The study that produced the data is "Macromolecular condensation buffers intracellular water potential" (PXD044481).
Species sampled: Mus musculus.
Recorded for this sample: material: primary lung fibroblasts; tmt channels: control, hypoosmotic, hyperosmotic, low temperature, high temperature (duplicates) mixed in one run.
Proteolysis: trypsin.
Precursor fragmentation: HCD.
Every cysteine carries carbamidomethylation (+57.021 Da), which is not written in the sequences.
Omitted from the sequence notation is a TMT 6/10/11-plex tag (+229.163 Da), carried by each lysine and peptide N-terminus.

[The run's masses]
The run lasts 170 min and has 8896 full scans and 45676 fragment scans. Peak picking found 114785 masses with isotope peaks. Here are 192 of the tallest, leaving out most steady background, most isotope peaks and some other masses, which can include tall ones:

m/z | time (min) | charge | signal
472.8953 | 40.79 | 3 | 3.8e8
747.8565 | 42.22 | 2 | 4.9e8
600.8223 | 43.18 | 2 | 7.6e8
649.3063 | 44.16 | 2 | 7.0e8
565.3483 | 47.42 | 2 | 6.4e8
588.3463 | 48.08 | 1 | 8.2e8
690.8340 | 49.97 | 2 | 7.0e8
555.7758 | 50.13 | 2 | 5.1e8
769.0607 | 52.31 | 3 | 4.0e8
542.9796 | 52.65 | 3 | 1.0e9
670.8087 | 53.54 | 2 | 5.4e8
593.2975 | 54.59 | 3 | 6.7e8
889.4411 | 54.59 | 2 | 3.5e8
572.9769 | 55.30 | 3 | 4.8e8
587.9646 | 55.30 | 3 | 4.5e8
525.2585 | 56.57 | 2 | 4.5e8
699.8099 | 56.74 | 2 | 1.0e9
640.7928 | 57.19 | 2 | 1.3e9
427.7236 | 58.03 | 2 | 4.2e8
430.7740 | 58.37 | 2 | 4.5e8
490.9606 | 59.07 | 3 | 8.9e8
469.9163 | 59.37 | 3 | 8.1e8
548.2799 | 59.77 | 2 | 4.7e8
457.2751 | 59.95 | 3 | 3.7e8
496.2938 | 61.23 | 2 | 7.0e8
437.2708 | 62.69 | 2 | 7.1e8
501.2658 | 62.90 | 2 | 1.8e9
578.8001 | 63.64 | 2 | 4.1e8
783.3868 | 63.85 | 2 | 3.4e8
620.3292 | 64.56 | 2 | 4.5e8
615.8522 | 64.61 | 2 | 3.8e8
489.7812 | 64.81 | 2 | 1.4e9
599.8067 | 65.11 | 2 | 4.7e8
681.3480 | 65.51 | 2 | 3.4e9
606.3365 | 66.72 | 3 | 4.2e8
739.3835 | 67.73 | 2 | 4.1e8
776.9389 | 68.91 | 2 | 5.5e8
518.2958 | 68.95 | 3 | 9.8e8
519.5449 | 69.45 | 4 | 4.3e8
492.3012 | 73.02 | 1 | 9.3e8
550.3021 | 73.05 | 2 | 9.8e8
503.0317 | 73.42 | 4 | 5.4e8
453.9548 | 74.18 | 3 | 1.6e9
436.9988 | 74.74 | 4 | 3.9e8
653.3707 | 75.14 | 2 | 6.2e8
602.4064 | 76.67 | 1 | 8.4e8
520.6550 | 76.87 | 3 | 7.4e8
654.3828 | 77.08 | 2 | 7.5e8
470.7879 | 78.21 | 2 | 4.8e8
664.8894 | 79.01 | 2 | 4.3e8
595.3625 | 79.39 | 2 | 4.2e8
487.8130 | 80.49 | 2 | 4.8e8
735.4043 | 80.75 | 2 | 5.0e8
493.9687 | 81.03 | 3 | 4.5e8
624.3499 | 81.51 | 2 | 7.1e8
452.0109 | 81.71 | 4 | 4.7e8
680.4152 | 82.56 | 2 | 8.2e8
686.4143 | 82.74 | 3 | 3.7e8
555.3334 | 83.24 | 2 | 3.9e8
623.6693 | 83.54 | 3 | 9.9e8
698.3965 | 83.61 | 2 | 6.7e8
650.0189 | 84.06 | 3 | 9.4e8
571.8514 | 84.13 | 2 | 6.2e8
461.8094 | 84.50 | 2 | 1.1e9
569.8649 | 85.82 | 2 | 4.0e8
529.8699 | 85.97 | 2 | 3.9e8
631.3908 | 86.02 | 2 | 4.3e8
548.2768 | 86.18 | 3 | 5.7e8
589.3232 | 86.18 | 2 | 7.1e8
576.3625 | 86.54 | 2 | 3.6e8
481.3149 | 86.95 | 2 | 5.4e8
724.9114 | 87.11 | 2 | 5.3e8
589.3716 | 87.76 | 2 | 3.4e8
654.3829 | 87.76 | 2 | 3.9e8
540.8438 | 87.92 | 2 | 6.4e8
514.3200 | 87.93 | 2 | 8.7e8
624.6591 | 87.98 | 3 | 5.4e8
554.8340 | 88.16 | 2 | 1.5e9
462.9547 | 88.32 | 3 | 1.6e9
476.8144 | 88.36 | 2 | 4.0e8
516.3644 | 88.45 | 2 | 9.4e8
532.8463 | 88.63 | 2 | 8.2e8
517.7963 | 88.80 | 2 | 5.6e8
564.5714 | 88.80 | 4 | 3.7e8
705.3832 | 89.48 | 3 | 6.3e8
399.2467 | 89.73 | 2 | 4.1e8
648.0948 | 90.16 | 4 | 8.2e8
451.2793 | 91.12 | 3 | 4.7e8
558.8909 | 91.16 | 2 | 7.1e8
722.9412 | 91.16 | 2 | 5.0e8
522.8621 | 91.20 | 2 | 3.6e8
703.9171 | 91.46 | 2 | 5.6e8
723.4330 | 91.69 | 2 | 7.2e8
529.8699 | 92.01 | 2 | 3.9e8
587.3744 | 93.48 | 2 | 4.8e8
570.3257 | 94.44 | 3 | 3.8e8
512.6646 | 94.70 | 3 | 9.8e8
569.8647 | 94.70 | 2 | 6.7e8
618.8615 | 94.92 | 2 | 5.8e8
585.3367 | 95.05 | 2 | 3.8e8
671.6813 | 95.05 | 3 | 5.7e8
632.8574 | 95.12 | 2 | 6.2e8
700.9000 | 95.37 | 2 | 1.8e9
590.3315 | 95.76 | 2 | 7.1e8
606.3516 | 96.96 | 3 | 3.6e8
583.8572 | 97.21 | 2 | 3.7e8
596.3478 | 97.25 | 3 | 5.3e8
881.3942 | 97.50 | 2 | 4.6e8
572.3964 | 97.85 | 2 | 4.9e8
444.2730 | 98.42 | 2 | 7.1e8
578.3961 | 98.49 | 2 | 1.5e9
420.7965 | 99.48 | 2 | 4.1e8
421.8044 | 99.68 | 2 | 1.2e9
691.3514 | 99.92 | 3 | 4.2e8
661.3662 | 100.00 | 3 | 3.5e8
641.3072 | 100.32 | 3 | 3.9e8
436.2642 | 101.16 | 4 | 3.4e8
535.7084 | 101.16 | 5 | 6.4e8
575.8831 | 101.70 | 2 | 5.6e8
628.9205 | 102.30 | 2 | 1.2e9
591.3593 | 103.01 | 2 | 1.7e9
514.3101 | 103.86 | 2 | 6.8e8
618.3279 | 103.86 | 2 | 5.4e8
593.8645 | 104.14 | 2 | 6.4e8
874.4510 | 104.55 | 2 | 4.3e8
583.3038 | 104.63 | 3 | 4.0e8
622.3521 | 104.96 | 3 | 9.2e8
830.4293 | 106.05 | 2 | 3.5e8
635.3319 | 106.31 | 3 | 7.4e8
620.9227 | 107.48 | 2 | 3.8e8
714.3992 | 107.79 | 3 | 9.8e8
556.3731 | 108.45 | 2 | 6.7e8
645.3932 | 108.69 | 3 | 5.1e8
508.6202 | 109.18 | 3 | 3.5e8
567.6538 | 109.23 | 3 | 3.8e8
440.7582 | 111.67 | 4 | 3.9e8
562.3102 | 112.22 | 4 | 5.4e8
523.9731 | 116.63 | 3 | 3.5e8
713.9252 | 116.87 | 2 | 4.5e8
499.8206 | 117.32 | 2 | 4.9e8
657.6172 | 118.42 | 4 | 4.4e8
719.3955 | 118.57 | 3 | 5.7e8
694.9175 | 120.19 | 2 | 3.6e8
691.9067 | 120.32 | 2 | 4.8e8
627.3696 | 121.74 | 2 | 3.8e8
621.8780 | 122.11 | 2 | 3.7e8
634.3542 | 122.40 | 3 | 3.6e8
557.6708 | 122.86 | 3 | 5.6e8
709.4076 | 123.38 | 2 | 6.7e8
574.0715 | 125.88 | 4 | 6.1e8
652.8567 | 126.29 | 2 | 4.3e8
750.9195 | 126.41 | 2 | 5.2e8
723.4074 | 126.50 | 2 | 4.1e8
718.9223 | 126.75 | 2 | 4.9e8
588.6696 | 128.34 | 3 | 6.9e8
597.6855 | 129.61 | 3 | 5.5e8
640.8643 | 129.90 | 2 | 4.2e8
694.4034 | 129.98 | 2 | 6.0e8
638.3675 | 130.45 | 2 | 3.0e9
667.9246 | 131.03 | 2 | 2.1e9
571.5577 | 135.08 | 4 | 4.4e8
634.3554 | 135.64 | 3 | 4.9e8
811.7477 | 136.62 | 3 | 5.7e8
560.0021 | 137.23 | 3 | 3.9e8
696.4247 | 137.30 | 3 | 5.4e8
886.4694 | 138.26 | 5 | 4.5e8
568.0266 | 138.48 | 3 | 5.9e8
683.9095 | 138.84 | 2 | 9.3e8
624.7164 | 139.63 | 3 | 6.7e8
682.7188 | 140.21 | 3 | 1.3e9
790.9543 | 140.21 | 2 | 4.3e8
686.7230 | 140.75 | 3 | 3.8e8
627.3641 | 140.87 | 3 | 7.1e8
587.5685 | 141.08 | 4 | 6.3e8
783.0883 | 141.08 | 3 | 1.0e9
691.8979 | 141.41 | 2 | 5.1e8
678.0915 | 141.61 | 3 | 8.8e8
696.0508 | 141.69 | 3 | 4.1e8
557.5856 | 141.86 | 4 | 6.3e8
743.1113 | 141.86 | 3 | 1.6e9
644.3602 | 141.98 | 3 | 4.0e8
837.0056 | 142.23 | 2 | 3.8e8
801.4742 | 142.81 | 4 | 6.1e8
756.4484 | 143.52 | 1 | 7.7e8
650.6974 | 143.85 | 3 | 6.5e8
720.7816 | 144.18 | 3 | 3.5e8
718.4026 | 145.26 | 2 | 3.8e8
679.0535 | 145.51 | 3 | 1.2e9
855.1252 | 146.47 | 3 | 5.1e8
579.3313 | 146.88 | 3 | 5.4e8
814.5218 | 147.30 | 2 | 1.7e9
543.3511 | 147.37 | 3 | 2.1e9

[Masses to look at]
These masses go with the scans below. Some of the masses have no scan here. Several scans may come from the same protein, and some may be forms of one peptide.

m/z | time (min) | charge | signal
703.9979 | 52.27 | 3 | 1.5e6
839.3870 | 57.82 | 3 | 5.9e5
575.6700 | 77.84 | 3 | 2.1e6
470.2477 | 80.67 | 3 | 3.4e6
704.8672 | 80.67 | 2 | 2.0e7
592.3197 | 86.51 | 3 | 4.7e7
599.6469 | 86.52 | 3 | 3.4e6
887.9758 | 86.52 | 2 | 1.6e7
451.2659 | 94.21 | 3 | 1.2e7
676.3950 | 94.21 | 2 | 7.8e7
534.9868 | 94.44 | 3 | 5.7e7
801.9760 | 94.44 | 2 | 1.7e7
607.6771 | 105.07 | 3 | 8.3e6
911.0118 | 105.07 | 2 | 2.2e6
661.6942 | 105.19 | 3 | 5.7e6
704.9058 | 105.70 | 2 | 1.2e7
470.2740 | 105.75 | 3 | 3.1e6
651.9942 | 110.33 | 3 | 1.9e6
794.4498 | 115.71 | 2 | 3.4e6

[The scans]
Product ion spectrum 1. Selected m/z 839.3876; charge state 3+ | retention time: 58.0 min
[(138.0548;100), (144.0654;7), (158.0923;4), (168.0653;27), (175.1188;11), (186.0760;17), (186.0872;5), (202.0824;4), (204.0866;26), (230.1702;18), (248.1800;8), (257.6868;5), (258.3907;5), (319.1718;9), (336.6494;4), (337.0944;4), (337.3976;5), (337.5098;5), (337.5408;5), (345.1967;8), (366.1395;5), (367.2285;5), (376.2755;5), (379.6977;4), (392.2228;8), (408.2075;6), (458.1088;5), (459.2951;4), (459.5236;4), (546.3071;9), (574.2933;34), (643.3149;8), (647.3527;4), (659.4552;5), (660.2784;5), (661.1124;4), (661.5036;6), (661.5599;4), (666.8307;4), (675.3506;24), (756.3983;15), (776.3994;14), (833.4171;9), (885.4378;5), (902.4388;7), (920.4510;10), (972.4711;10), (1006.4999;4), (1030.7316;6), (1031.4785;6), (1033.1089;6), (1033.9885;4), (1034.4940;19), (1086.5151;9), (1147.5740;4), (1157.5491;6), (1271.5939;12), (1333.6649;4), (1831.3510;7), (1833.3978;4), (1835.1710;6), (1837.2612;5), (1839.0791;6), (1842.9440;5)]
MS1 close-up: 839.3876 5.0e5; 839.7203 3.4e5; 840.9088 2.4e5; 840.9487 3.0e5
Candidates: no peptide assigned

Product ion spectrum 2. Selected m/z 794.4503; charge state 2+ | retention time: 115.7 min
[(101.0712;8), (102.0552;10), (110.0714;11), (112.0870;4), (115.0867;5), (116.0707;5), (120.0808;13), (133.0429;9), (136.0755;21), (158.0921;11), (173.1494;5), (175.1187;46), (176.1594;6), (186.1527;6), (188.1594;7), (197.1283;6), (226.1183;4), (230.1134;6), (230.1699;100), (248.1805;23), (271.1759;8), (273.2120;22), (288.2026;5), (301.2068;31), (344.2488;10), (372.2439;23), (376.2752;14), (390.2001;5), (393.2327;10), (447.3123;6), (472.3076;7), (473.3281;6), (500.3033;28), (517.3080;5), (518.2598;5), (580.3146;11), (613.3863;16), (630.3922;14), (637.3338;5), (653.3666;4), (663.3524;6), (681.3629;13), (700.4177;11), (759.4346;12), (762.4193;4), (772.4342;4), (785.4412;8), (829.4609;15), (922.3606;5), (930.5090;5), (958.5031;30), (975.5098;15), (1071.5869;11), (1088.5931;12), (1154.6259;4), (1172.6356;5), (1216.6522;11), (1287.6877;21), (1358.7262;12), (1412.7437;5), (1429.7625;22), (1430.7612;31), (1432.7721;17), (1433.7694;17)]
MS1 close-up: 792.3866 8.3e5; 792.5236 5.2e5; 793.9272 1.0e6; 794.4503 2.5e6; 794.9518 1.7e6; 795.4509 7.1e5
Candidates:
#1 AAQLSEELTQLR: 0.99
Protein: Syncoilin (Sync, Q9EPM5)
Annotation:
mz,ion
175.12,y1
288.20,y2
517.31,y4
630.39,y5
759.43,y6
975.51,y8
1088.59,y9
1216.65,y10
1287.69,y11
301.21,b1
372.24,b2
500.30,b3
613.39,b4
700.42,b5
829.46,b6
958.50,b7
1071.59,b8
1172.64,b9
158.09,y1-17
271.18,y2-17
1154.63,b9-18
273.21,a1
344.25,a2
472.31,a3
930.51,a7
785.44,parent-18^2
230.11,int TQ
101.07,imm(Q)
102.06,imm(E)
112.09,imm(R-17)
230.17,cleaved tag

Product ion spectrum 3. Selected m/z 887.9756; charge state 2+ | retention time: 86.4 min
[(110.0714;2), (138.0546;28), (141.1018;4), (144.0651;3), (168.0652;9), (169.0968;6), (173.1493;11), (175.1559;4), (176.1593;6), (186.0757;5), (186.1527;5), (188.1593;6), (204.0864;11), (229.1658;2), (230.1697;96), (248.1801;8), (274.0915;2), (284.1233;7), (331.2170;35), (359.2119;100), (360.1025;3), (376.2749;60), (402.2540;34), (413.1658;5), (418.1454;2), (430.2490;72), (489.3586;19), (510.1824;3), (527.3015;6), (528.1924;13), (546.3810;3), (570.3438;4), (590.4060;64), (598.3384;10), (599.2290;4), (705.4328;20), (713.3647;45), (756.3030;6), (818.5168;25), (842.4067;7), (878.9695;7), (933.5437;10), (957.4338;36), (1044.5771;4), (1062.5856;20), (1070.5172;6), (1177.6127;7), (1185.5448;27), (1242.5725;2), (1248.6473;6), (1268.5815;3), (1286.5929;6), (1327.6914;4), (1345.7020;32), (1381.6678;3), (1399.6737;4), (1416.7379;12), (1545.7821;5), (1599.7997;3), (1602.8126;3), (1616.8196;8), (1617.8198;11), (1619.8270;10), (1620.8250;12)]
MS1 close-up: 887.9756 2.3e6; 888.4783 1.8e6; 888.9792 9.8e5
Candidates:
#1 EAPADEDIDTLK: 0.99
Protein: Ankycorbin (Rai14, Q9EP71)
Annotation:
mz,ion
376.27,y1
489.36,y2
590.41,y3
705.43,y4
818.52,y5
933.54,y6
1062.59,y7
1177.61,y8
1248.65,y9
1345.70,y10
1416.74,y11
359.21,b1
430.25,b2
527.30,b3
598.34,b4
713.36,b5
842.41,b6
957.43,b7
1070.52,b8
1185.54,b9
1286.59,b10
1399.67,b11
1044.58,y7-18
1327.69,y10-18
1268.58,b10-18
1381.67,b11-18
331.22,a1
402.25,a2
570.34,a4
878.97,parent-18^2
141.10,int AP-28
169.10,int AP
284.12,int PAD
360.10,int DED
413.17,int PADE
528.19,int PADED
230.17,cleaved tag

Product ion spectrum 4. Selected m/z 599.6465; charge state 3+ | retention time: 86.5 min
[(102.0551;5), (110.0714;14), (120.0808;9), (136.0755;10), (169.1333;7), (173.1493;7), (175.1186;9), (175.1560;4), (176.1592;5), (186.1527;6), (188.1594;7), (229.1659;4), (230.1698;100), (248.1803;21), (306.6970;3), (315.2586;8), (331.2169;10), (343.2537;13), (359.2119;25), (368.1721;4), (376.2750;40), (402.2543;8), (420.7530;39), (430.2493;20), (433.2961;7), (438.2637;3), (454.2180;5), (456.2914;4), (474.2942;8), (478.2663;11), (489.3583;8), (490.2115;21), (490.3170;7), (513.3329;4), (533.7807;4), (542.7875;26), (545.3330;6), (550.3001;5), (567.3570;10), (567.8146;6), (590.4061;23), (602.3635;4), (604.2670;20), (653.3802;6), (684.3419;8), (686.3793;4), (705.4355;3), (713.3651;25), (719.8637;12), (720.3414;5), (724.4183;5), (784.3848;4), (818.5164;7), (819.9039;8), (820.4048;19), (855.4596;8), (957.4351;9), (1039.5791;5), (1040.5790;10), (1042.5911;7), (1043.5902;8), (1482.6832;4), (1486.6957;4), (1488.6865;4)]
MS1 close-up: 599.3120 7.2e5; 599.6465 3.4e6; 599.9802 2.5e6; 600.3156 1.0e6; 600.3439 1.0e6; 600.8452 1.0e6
Compared with scan 3, the neutral mass is about 21.98 Da heavier. The peaks in common include that scan's b1, b2, b5, y1, y2, y3, y4 and y5.
Candidates:
#1 EAPADEDIDTLK, carrying a sodium ion in place of a proton (+21.982 Da) at an undetermined site: 0.90
Protein: Ankycorbin (Rai14, Q9EP71)
Annotation:
mz,ion
376.28,y1
489.36,y2
590.41,y3
705.44,y4
818.52,y5
478.27,y6^2
542.79,y7^2
684.34,y10^2
719.86,y11^2
359.21,b1
430.25,b2
713.37,b5
533.78,y7-18^2
331.22,a1
402.25,a2
102.06,imm(E)
230.17,cleaved tag

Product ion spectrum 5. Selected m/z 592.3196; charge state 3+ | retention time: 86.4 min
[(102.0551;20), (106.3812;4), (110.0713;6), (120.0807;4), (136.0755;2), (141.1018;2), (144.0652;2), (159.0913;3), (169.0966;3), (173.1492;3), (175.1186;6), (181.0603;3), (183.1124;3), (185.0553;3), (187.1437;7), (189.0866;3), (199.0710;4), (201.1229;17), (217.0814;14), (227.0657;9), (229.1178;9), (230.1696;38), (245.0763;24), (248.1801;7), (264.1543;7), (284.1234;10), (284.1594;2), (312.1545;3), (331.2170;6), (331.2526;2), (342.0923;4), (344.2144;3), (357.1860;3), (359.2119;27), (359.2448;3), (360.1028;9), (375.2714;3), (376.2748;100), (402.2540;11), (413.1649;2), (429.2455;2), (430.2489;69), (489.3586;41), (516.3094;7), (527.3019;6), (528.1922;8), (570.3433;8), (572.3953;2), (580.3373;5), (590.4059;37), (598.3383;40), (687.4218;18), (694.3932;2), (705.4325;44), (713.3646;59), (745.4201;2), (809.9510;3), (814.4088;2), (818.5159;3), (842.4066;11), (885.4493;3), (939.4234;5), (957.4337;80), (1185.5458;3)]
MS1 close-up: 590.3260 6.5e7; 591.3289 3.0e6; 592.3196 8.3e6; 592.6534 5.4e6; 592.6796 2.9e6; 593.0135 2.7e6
The same neutral mass as scan 3, at another charge and at about the same time. The peaks in common include scan 3's b6, b7, b9, y1, y2, y3, y4 and y5.
Candidates:
#1 EAPADEDIDTLK: 0.99
Protein: Ankycorbin (Rai14, Q9EP71)
Annotation:
mz,ion
376.27,y1
489.36,y2
590.41,y3
705.43,y4
818.52,y5
359.21,b1
430.25,b2
527.30,b3
598.34,b4
713.36,b5
842.41,b6
957.43,b7
1185.55,b9
359.24,y1-17
572.40,y3-18
687.42,y4-18
344.21,y4-18^2
939.42,b7-18
331.22,a1
402.25,a2
570.34,a4
814.41,a6
141.10,int AP-28
169.10,int AP
189.09,int DT-28
199.07,int DT-18
201.12,int DI-28
217.08,int DT
227.07,int DE-18
229.12,int DI
245.08,int DE
284.12,int PAD
342.09,int DED-18
360.10,int DED
413.16,int PADE
528.19,int PADED
102.06,imm(E)
230.17,cleaved tag

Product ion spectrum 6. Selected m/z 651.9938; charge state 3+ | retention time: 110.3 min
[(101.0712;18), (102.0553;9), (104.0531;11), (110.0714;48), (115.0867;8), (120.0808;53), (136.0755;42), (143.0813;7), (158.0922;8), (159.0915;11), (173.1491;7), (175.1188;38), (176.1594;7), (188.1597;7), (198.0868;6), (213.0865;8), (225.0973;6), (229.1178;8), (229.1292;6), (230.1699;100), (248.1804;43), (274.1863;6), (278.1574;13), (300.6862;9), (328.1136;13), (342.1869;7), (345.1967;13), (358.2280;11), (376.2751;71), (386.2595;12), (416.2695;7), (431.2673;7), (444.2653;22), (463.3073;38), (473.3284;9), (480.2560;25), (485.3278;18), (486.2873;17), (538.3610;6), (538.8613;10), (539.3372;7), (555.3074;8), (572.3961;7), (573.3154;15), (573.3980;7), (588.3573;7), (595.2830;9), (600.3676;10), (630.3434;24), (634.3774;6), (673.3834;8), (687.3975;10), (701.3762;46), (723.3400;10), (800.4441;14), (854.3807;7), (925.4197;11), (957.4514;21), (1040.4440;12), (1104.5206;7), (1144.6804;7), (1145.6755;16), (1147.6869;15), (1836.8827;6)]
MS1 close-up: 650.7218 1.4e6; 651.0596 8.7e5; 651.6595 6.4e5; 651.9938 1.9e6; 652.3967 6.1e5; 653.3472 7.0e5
Candidates:
#1 DVWPDDFYSHSK: 0.98
Protein: N-acetylglucosamine-1-phosphotransferase subunits alpha/beta (Gnptab, Q69ZN6)
Annotation:
mz,ion
376.28,y1
463.31,y2
600.37,y3
300.69,y3^2
687.40,y4
345.20,b1
444.27,b2
630.34,b3
957.45,b6
1104.52,b7
416.27,a2
328.11,int PDD
110.07,imm(H)
120.08,imm(F)
136.08,imm(Y)
159.09,imm(W)
230.17,cleaved tag
Probable second peptide in the scan: QQSQVLDAMQDSFAR (3+, m/z 651.66): y1 175.12, y4 480.26, b2 486.29, b3 573.32, y5 595.28, b4 701.38, y6 723.34, b5 800.44, y7 854.38, y8 925.42, y9 1040.44

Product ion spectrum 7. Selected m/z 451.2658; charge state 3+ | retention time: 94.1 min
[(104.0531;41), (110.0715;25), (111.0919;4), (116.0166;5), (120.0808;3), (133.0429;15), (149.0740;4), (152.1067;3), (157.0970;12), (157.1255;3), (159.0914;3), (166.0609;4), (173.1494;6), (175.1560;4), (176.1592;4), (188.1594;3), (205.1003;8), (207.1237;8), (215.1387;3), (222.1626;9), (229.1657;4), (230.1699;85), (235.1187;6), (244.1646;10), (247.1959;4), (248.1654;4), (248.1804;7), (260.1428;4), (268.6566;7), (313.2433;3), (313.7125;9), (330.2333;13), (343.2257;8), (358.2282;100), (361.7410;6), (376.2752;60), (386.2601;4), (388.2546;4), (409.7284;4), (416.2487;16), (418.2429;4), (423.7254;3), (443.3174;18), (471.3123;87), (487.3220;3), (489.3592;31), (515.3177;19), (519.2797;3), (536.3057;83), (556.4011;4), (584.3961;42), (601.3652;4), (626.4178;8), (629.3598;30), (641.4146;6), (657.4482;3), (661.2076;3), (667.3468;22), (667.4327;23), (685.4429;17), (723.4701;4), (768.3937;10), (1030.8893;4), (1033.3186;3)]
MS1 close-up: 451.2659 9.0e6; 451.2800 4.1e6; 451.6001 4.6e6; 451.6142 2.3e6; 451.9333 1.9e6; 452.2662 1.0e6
Candidates:
#1 QILTMCK: 0.99
Protein: Ankycorbin (Rai14, Q9EP71)
Annotation:
mz,ion
376.28,y1
536.31,y2
268.66,y2^2
667.35,y3
768.39,y4
358.23,b1
471.31,b2
584.40,b3
685.44,b4
519.28,y2-17
260.14,y2-17^2
667.43,b4-18
330.23,a1
443.32,a2
556.40,a3
657.45,a4
215.14,int LT
104.05,imm(M)
133.04,imm(C(cam))
230.17,cleaved tag

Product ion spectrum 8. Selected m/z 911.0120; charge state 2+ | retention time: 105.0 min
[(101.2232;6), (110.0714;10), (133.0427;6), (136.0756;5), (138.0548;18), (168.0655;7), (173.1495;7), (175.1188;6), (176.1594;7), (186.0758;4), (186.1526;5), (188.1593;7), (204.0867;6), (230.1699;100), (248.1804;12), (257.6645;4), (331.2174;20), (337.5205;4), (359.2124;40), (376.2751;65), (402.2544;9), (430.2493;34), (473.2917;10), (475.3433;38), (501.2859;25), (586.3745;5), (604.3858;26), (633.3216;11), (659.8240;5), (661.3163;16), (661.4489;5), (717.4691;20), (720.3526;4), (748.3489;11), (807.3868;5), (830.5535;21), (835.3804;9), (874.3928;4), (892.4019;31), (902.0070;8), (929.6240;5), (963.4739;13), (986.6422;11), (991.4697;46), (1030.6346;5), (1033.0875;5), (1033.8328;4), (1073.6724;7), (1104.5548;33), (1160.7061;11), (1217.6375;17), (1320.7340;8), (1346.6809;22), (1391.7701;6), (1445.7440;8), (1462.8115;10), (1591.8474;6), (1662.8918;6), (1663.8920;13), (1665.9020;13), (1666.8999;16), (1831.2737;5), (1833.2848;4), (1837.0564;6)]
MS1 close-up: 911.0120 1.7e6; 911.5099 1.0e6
Candidates:
#1 EAACSSGVLLEVK: 0.99
Protein: Follistatin (Fst, P47931)
Annotation:
mz,ion
376.28,y1
475.34,y2
604.39,y3
717.47,y4
830.55,y5
929.62,y6
986.64,y7
1073.67,y8
1160.71,y9
1320.73,y10
1391.77,y11
1462.81,y12
359.21,b1
430.25,b2
501.29,b3
661.32,b4
748.35,b5
835.38,b6
892.40,b7
991.47,b8
1104.55,b9
1217.64,b10
1346.68,b11
1445.74,b12
586.37,y3-18
874.39,b7-18
331.22,a1
402.25,a2
473.29,a3
633.32,a4
720.35,a5
807.39,a6
963.47,a8
902.01,parent-18^2
133.04,imm(C(cam))
230.17,cleaved tag

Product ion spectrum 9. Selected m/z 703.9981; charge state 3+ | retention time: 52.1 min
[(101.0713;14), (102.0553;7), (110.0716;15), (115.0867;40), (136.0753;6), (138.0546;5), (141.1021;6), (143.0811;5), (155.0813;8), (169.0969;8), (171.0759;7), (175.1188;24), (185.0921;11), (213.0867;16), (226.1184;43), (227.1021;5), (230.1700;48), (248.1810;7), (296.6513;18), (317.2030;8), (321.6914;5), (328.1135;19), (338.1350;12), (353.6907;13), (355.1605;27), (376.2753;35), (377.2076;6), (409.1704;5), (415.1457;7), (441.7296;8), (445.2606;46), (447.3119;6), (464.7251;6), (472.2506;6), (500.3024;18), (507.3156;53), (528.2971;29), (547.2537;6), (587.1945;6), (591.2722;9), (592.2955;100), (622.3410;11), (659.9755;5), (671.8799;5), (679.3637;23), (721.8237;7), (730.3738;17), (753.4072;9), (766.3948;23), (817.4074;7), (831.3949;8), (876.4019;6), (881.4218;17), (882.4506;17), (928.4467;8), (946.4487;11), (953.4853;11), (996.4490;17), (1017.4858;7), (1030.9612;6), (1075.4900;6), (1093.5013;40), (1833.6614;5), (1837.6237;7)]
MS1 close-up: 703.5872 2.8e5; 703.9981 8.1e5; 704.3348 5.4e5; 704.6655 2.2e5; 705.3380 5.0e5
Candidates:
#1 SQM(+15.99)PQEAPDDSGDMK: 0.99
Protein: Ankycorbin (Rai14, Q9EP71)
Annotation:
mz,ion
376.28,y1
507.32,y2
622.34,y3
679.36,y4
766.39,y5
881.42,y6
996.45,y7
1093.50,y8
547.25,y8^2
317.20,b1
445.26,b2
592.30,b3
817.41,b5
946.45,b6
1017.49,b7
1075.49,y8-18
528.30,b3-64
753.41,b5-64
882.45,b6-64
928.45,b6-18
953.49,b7-64
141.10,int AP-28
169.10,int AP
185.09,int PD-28
213.09,int PD
226.12,int PQ
328.11,int PDD
355.16,int PQE
415.15,int PDDS
587.19,int PDDSGD
101.07,imm(Q)
102.06,imm(E)
230.17,cleaved tag

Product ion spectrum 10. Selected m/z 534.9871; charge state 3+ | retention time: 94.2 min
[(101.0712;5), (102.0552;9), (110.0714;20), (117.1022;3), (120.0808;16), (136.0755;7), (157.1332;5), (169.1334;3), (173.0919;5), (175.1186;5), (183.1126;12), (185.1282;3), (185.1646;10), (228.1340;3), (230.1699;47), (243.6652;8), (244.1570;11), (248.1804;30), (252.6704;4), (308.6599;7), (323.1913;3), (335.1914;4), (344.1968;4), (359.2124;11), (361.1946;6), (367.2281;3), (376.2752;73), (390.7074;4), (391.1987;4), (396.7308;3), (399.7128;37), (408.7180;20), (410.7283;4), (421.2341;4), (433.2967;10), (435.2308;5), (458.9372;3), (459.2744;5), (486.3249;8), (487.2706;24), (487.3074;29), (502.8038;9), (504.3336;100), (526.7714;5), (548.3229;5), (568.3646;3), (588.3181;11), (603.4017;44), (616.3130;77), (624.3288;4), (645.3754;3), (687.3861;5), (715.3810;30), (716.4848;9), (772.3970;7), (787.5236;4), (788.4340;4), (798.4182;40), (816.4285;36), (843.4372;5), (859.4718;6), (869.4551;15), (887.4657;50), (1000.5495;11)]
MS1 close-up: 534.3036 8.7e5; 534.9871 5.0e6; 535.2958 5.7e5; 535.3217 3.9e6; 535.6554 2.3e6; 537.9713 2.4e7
Candidates:
#1 EQEVTALVQK: 0.99
Protein: Ankycorbin (Rai14, Q9EP71)
Annotation:
mz,ion
376.28,y1
504.33,y2
252.67,y2^2
603.40,y3
716.48,y4
787.52,y5
359.21,b1
487.27,b2
616.31,b3
715.38,b4
816.43,b5
887.47,b6
1000.55,b7
486.32,y2-18
487.31,y2-17
244.16,y2-17^2
798.42,b5-18
869.46,b6-18
459.27,a2
588.32,a3
687.39,a4
788.43,a5
859.47,a6
157.13,int AL-28
173.09,int TA
185.13,int AL
228.13,int VQ
101.07,imm(Q)
102.06,imm(E)
230.17,cleaved tag

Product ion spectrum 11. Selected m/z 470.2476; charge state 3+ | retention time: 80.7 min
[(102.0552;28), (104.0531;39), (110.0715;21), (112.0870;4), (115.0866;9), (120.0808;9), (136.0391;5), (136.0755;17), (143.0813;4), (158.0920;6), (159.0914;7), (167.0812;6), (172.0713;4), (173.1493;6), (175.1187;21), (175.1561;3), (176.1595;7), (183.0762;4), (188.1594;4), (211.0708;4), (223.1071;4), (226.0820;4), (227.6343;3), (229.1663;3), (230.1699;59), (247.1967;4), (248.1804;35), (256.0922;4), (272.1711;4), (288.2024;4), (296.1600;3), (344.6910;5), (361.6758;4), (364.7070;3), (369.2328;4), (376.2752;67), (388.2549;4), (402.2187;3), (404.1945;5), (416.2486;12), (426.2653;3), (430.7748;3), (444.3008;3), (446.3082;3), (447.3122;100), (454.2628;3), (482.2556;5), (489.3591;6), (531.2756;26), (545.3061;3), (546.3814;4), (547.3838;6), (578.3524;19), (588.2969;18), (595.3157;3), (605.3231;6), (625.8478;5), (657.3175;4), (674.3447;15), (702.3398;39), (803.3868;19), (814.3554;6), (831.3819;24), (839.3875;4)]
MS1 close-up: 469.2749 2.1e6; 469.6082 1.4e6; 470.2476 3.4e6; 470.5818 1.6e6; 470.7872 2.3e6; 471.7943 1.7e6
Candidates:
#1 WDGNEMAK: 0.99
Protein: BRISC and BRCA1-A complex member 2 (Babam2, Q8K3W0)
Annotation:
mz,ion
376.28,y1
447.31,y2
578.35,y3
416.25,b1
531.28,b2
588.30,b3
702.34,b4
831.38,b5
402.22,y5-18^2
814.36,b5-17
388.25,a1
674.34,a4
803.39,a5
172.07,int GN
102.06,imm(E)
104.05,imm(M)
159.09,imm(W)
230.17,cleaved tag

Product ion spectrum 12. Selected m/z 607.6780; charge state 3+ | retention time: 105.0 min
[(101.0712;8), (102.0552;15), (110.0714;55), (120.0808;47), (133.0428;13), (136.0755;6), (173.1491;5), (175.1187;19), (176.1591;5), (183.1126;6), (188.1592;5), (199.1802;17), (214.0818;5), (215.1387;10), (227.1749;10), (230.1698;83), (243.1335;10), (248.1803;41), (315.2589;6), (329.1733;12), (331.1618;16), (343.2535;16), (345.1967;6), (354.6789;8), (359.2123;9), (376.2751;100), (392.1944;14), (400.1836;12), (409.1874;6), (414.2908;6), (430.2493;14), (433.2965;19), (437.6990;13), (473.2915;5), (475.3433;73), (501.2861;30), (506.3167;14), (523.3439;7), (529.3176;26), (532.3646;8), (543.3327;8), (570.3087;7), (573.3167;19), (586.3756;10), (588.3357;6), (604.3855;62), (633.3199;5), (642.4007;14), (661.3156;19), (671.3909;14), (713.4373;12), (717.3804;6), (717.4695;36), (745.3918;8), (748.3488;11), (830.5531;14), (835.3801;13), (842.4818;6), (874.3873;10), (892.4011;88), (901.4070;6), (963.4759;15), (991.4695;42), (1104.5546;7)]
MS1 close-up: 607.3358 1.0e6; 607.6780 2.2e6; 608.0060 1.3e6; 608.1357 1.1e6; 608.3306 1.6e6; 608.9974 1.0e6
Same neutral mass as scan 8, in a different charge state and at about the same time. Recurring here: scan 8's b7, b8, b9, y1, y2, y3, y4 and y5.
Candidates:
#1 EAACSSGVLLEVK: 0.99
Protein: Follistatin (Fst, P47931)
Annotation:
mz,ion
376.28,y1
475.34,y2
604.39,y3
717.47,y4
830.55,y5
359.21,b1
430.25,b2
501.29,b3
661.32,b4
748.35,b5
835.38,b6
892.40,b7
991.47,b8
1104.55,b9
586.38,y3-18
874.39,b7-18
473.29,a3
633.32,a4
963.48,a8
199.18,int LL-28
215.14,int LE-28
227.17,int LL
243.13,int LE
331.16,int SSGV
102.06,imm(E)
133.04,imm(C(cam))
230.17,cleaved tag

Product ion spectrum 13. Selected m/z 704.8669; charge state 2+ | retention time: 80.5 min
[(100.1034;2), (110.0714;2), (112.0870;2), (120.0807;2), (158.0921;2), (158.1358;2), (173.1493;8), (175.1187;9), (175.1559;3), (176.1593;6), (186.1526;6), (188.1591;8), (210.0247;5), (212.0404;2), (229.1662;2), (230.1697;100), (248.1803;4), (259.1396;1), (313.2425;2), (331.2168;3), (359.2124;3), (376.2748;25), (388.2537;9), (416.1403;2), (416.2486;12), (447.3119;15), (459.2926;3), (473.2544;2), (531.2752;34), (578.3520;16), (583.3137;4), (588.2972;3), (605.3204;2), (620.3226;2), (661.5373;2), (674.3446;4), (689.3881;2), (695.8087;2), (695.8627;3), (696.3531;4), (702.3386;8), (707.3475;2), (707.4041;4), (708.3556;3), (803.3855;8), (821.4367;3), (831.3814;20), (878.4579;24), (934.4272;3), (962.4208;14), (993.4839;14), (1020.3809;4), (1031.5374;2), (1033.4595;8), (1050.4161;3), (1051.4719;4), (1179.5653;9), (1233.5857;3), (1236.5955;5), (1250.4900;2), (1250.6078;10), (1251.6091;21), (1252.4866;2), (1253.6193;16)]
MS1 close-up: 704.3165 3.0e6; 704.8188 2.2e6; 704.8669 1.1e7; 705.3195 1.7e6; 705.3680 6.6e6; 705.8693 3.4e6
Same neutral mass as scan 11, at another charge and at about the same time. Recurring here: scan 11's b1, b2, b3, b4, b5, y1, y2 and y3.
Candidates:
#1 WDGNEMAK: 0.99
Protein: BRISC and BRCA1-A complex member 2 (Babam2, Q8K3W0)
Annotation:
mz,ion
376.27,y1
447.31,y2
578.35,y3
821.44,y5
878.46,y6
993.48,y7
416.25,b1
531.28,b2
588.30,b3
702.34,b4
831.38,b5
962.42,b6
1033.46,b7
689.39,y4-18
388.25,a1
674.34,a4
803.39,a5
934.43,a6
695.86,parent-18^2
696.35,parent-17^2
416.14,int DGNE
230.17,cleaved tag

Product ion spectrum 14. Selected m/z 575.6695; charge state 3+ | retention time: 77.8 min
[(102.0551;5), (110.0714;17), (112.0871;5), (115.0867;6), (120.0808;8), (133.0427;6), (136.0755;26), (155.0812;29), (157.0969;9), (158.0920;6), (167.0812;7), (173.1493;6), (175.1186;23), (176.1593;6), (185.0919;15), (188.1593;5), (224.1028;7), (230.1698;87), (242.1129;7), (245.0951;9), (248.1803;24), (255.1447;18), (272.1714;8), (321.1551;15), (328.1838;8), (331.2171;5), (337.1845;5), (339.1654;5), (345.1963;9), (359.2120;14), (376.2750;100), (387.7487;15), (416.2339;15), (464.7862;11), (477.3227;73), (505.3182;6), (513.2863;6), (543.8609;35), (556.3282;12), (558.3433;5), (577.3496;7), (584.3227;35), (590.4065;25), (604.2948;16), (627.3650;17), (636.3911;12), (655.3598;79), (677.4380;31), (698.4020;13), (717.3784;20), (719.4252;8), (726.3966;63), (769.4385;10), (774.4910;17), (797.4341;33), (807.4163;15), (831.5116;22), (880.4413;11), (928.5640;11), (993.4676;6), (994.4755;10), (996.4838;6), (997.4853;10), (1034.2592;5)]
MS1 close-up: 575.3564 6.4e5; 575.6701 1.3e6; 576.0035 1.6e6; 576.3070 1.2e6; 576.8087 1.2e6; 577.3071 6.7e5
Candidates:
#1 EGPAAAAPGPSLTK: 0.99
Protein: LIM and calponin homology domains-containing protein 1 (Limch1, Q3UH68)
Annotation:
mz,ion
376.28,y1
477.32,y2
590.41,y3
677.44,y4
774.49,y5
387.75,y5^2
831.51,y6
928.56,y7
464.79,y7^2
359.21,b1
416.23,b2
513.29,b3
584.32,b4
655.36,b5
726.40,b6
797.43,b7
331.22,a1
556.33,a4
627.37,a5
698.40,a6
769.44,a7
155.08,int GP
157.10,int PS-28
167.08,int PS-18
185.09,int PS
224.10,int GPS-18
242.11,int GPS
339.17,int PGPS
102.06,imm(E)
230.17,cleaved tag

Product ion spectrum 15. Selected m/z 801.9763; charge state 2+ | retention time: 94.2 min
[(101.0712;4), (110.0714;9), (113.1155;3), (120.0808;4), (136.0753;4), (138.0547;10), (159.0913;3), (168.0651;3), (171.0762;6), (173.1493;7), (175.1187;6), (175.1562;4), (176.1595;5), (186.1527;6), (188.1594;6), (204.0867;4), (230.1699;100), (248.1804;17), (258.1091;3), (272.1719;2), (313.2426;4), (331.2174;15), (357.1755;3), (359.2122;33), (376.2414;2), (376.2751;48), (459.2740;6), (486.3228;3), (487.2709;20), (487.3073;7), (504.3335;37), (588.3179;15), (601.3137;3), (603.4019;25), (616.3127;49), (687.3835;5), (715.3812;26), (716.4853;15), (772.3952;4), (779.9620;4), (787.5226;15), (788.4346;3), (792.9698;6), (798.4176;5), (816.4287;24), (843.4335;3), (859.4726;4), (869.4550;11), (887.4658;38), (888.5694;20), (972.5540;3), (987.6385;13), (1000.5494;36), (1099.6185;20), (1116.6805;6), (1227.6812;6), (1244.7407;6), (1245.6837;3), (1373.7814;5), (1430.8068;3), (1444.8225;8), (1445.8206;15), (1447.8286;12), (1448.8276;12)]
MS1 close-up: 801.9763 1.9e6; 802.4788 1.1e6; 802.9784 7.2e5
Same neutral mass as scan 10, at another charge and at about the same time. Recurring here: that scan's b5, b6, b7, y1, y2, y3, y4 and y5.
Candidates:
#1 EQEVTALVQK: 0.99
Protein: Ankycorbin (Rai14, Q9EP71)
Annotation:
mz,ion
376.28,y1
504.33,y2
603.40,y3
716.49,y4
787.52,y5
888.57,y6
987.64,y7
1116.68,y8
1244.74,y9
359.21,b1
487.27,b2
616.31,b3
715.38,b4
816.43,b5
887.47,b6
1000.55,b7
1099.62,b8
1227.68,b9
486.32,y2-18
487.31,y2-17
798.42,b5-18
869.46,b6-18
331.22,a1
459.27,a2
588.32,a3
687.38,a4
788.43,a5
859.47,a6
972.55,a7
792.97,parent-18^2
258.11,int QE
357.18,int QEV
101.07,imm(Q)
230.17,cleaved tag

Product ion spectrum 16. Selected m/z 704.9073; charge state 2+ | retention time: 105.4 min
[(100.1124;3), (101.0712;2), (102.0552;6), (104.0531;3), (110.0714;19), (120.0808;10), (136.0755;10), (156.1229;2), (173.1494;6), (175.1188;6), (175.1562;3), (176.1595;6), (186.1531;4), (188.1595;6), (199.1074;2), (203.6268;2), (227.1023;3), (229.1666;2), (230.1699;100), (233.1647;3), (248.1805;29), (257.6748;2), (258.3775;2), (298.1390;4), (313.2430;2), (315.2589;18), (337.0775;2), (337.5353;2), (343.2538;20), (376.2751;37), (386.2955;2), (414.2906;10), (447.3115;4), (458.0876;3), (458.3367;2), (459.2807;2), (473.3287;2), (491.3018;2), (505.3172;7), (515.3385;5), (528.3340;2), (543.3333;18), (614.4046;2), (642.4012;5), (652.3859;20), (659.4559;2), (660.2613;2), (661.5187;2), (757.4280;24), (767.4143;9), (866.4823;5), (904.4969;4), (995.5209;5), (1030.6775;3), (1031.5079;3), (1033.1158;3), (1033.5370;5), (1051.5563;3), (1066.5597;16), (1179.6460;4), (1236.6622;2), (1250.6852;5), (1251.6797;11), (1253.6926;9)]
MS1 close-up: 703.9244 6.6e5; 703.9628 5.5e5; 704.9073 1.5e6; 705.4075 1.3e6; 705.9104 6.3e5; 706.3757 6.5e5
Candidates:
#1 IAEVDFEK: 0.99
Protein: DnaJ homolog subfamily C member 7 (Dnajc7, Q9QYI3)
Annotation:
mz,ion
376.28,y1
505.32,y2
652.39,y3
767.41,y4
866.48,y5
995.52,y6
1066.56,y7
343.25,b1
414.29,b2
543.33,b3
642.40,b4
757.43,b5
904.50,b6
1033.54,b7
315.26,a1
386.30,a2
515.34,a3
614.40,a4
102.06,imm(E)
120.08,imm(F)
230.17,cleaved tag

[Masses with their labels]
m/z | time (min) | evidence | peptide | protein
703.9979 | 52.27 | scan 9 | SQM(+15.99)PQEAPDDSGDMK | Rai14
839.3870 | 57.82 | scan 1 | unlabelled | -
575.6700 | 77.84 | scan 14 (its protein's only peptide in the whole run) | EGPAAAAPGPSLTK | Limch1 (rests on one peptide)
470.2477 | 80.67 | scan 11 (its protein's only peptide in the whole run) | WDGNEMAK | Babam2 (rests on one peptide)
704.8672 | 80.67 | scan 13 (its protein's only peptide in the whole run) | WDGNEMAK | Babam2 (rests on one peptide)
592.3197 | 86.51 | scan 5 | EAPADEDIDTLK | Rai14
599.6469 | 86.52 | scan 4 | EAPADEDIDTLK with a sodium ion in place of a proton (+21.982 Da) (unlocalised) | Rai14
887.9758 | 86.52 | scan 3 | EAPADEDIDTLK | Rai14
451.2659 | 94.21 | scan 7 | QILTMCK | Rai14
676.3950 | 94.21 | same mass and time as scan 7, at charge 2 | QILTMCK | Rai14
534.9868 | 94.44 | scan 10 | EQEVTALVQK | Rai14
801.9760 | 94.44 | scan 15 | EQEVTALVQK | Rai14
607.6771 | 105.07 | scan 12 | EAACSSGVLLEVK | Fst
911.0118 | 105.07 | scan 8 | EAACSSGVLLEVK | Fst
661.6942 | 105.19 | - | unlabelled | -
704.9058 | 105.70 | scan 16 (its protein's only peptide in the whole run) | IAEVDFEK | Dnajc7 (rests on one peptide)
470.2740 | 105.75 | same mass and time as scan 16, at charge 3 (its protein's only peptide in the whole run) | IAEVDFEK | Dnajc7 (rests on one peptide)
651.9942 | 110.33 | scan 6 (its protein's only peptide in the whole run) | DVWPDDFYSHSK | Gnptab (rests on one peptide)
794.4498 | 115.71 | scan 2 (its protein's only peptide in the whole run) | AAQLSEELTQLR | Sync (rests on one peptide)

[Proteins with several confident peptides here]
- Scans 3, 4, 5, 7, 9, 10 and 15: 4 peptides of Ankycorbin (Rai14, Q9EP71). These scans cover residues 525-536, 617-631, 845-854 and 967-973 of its 979 residues.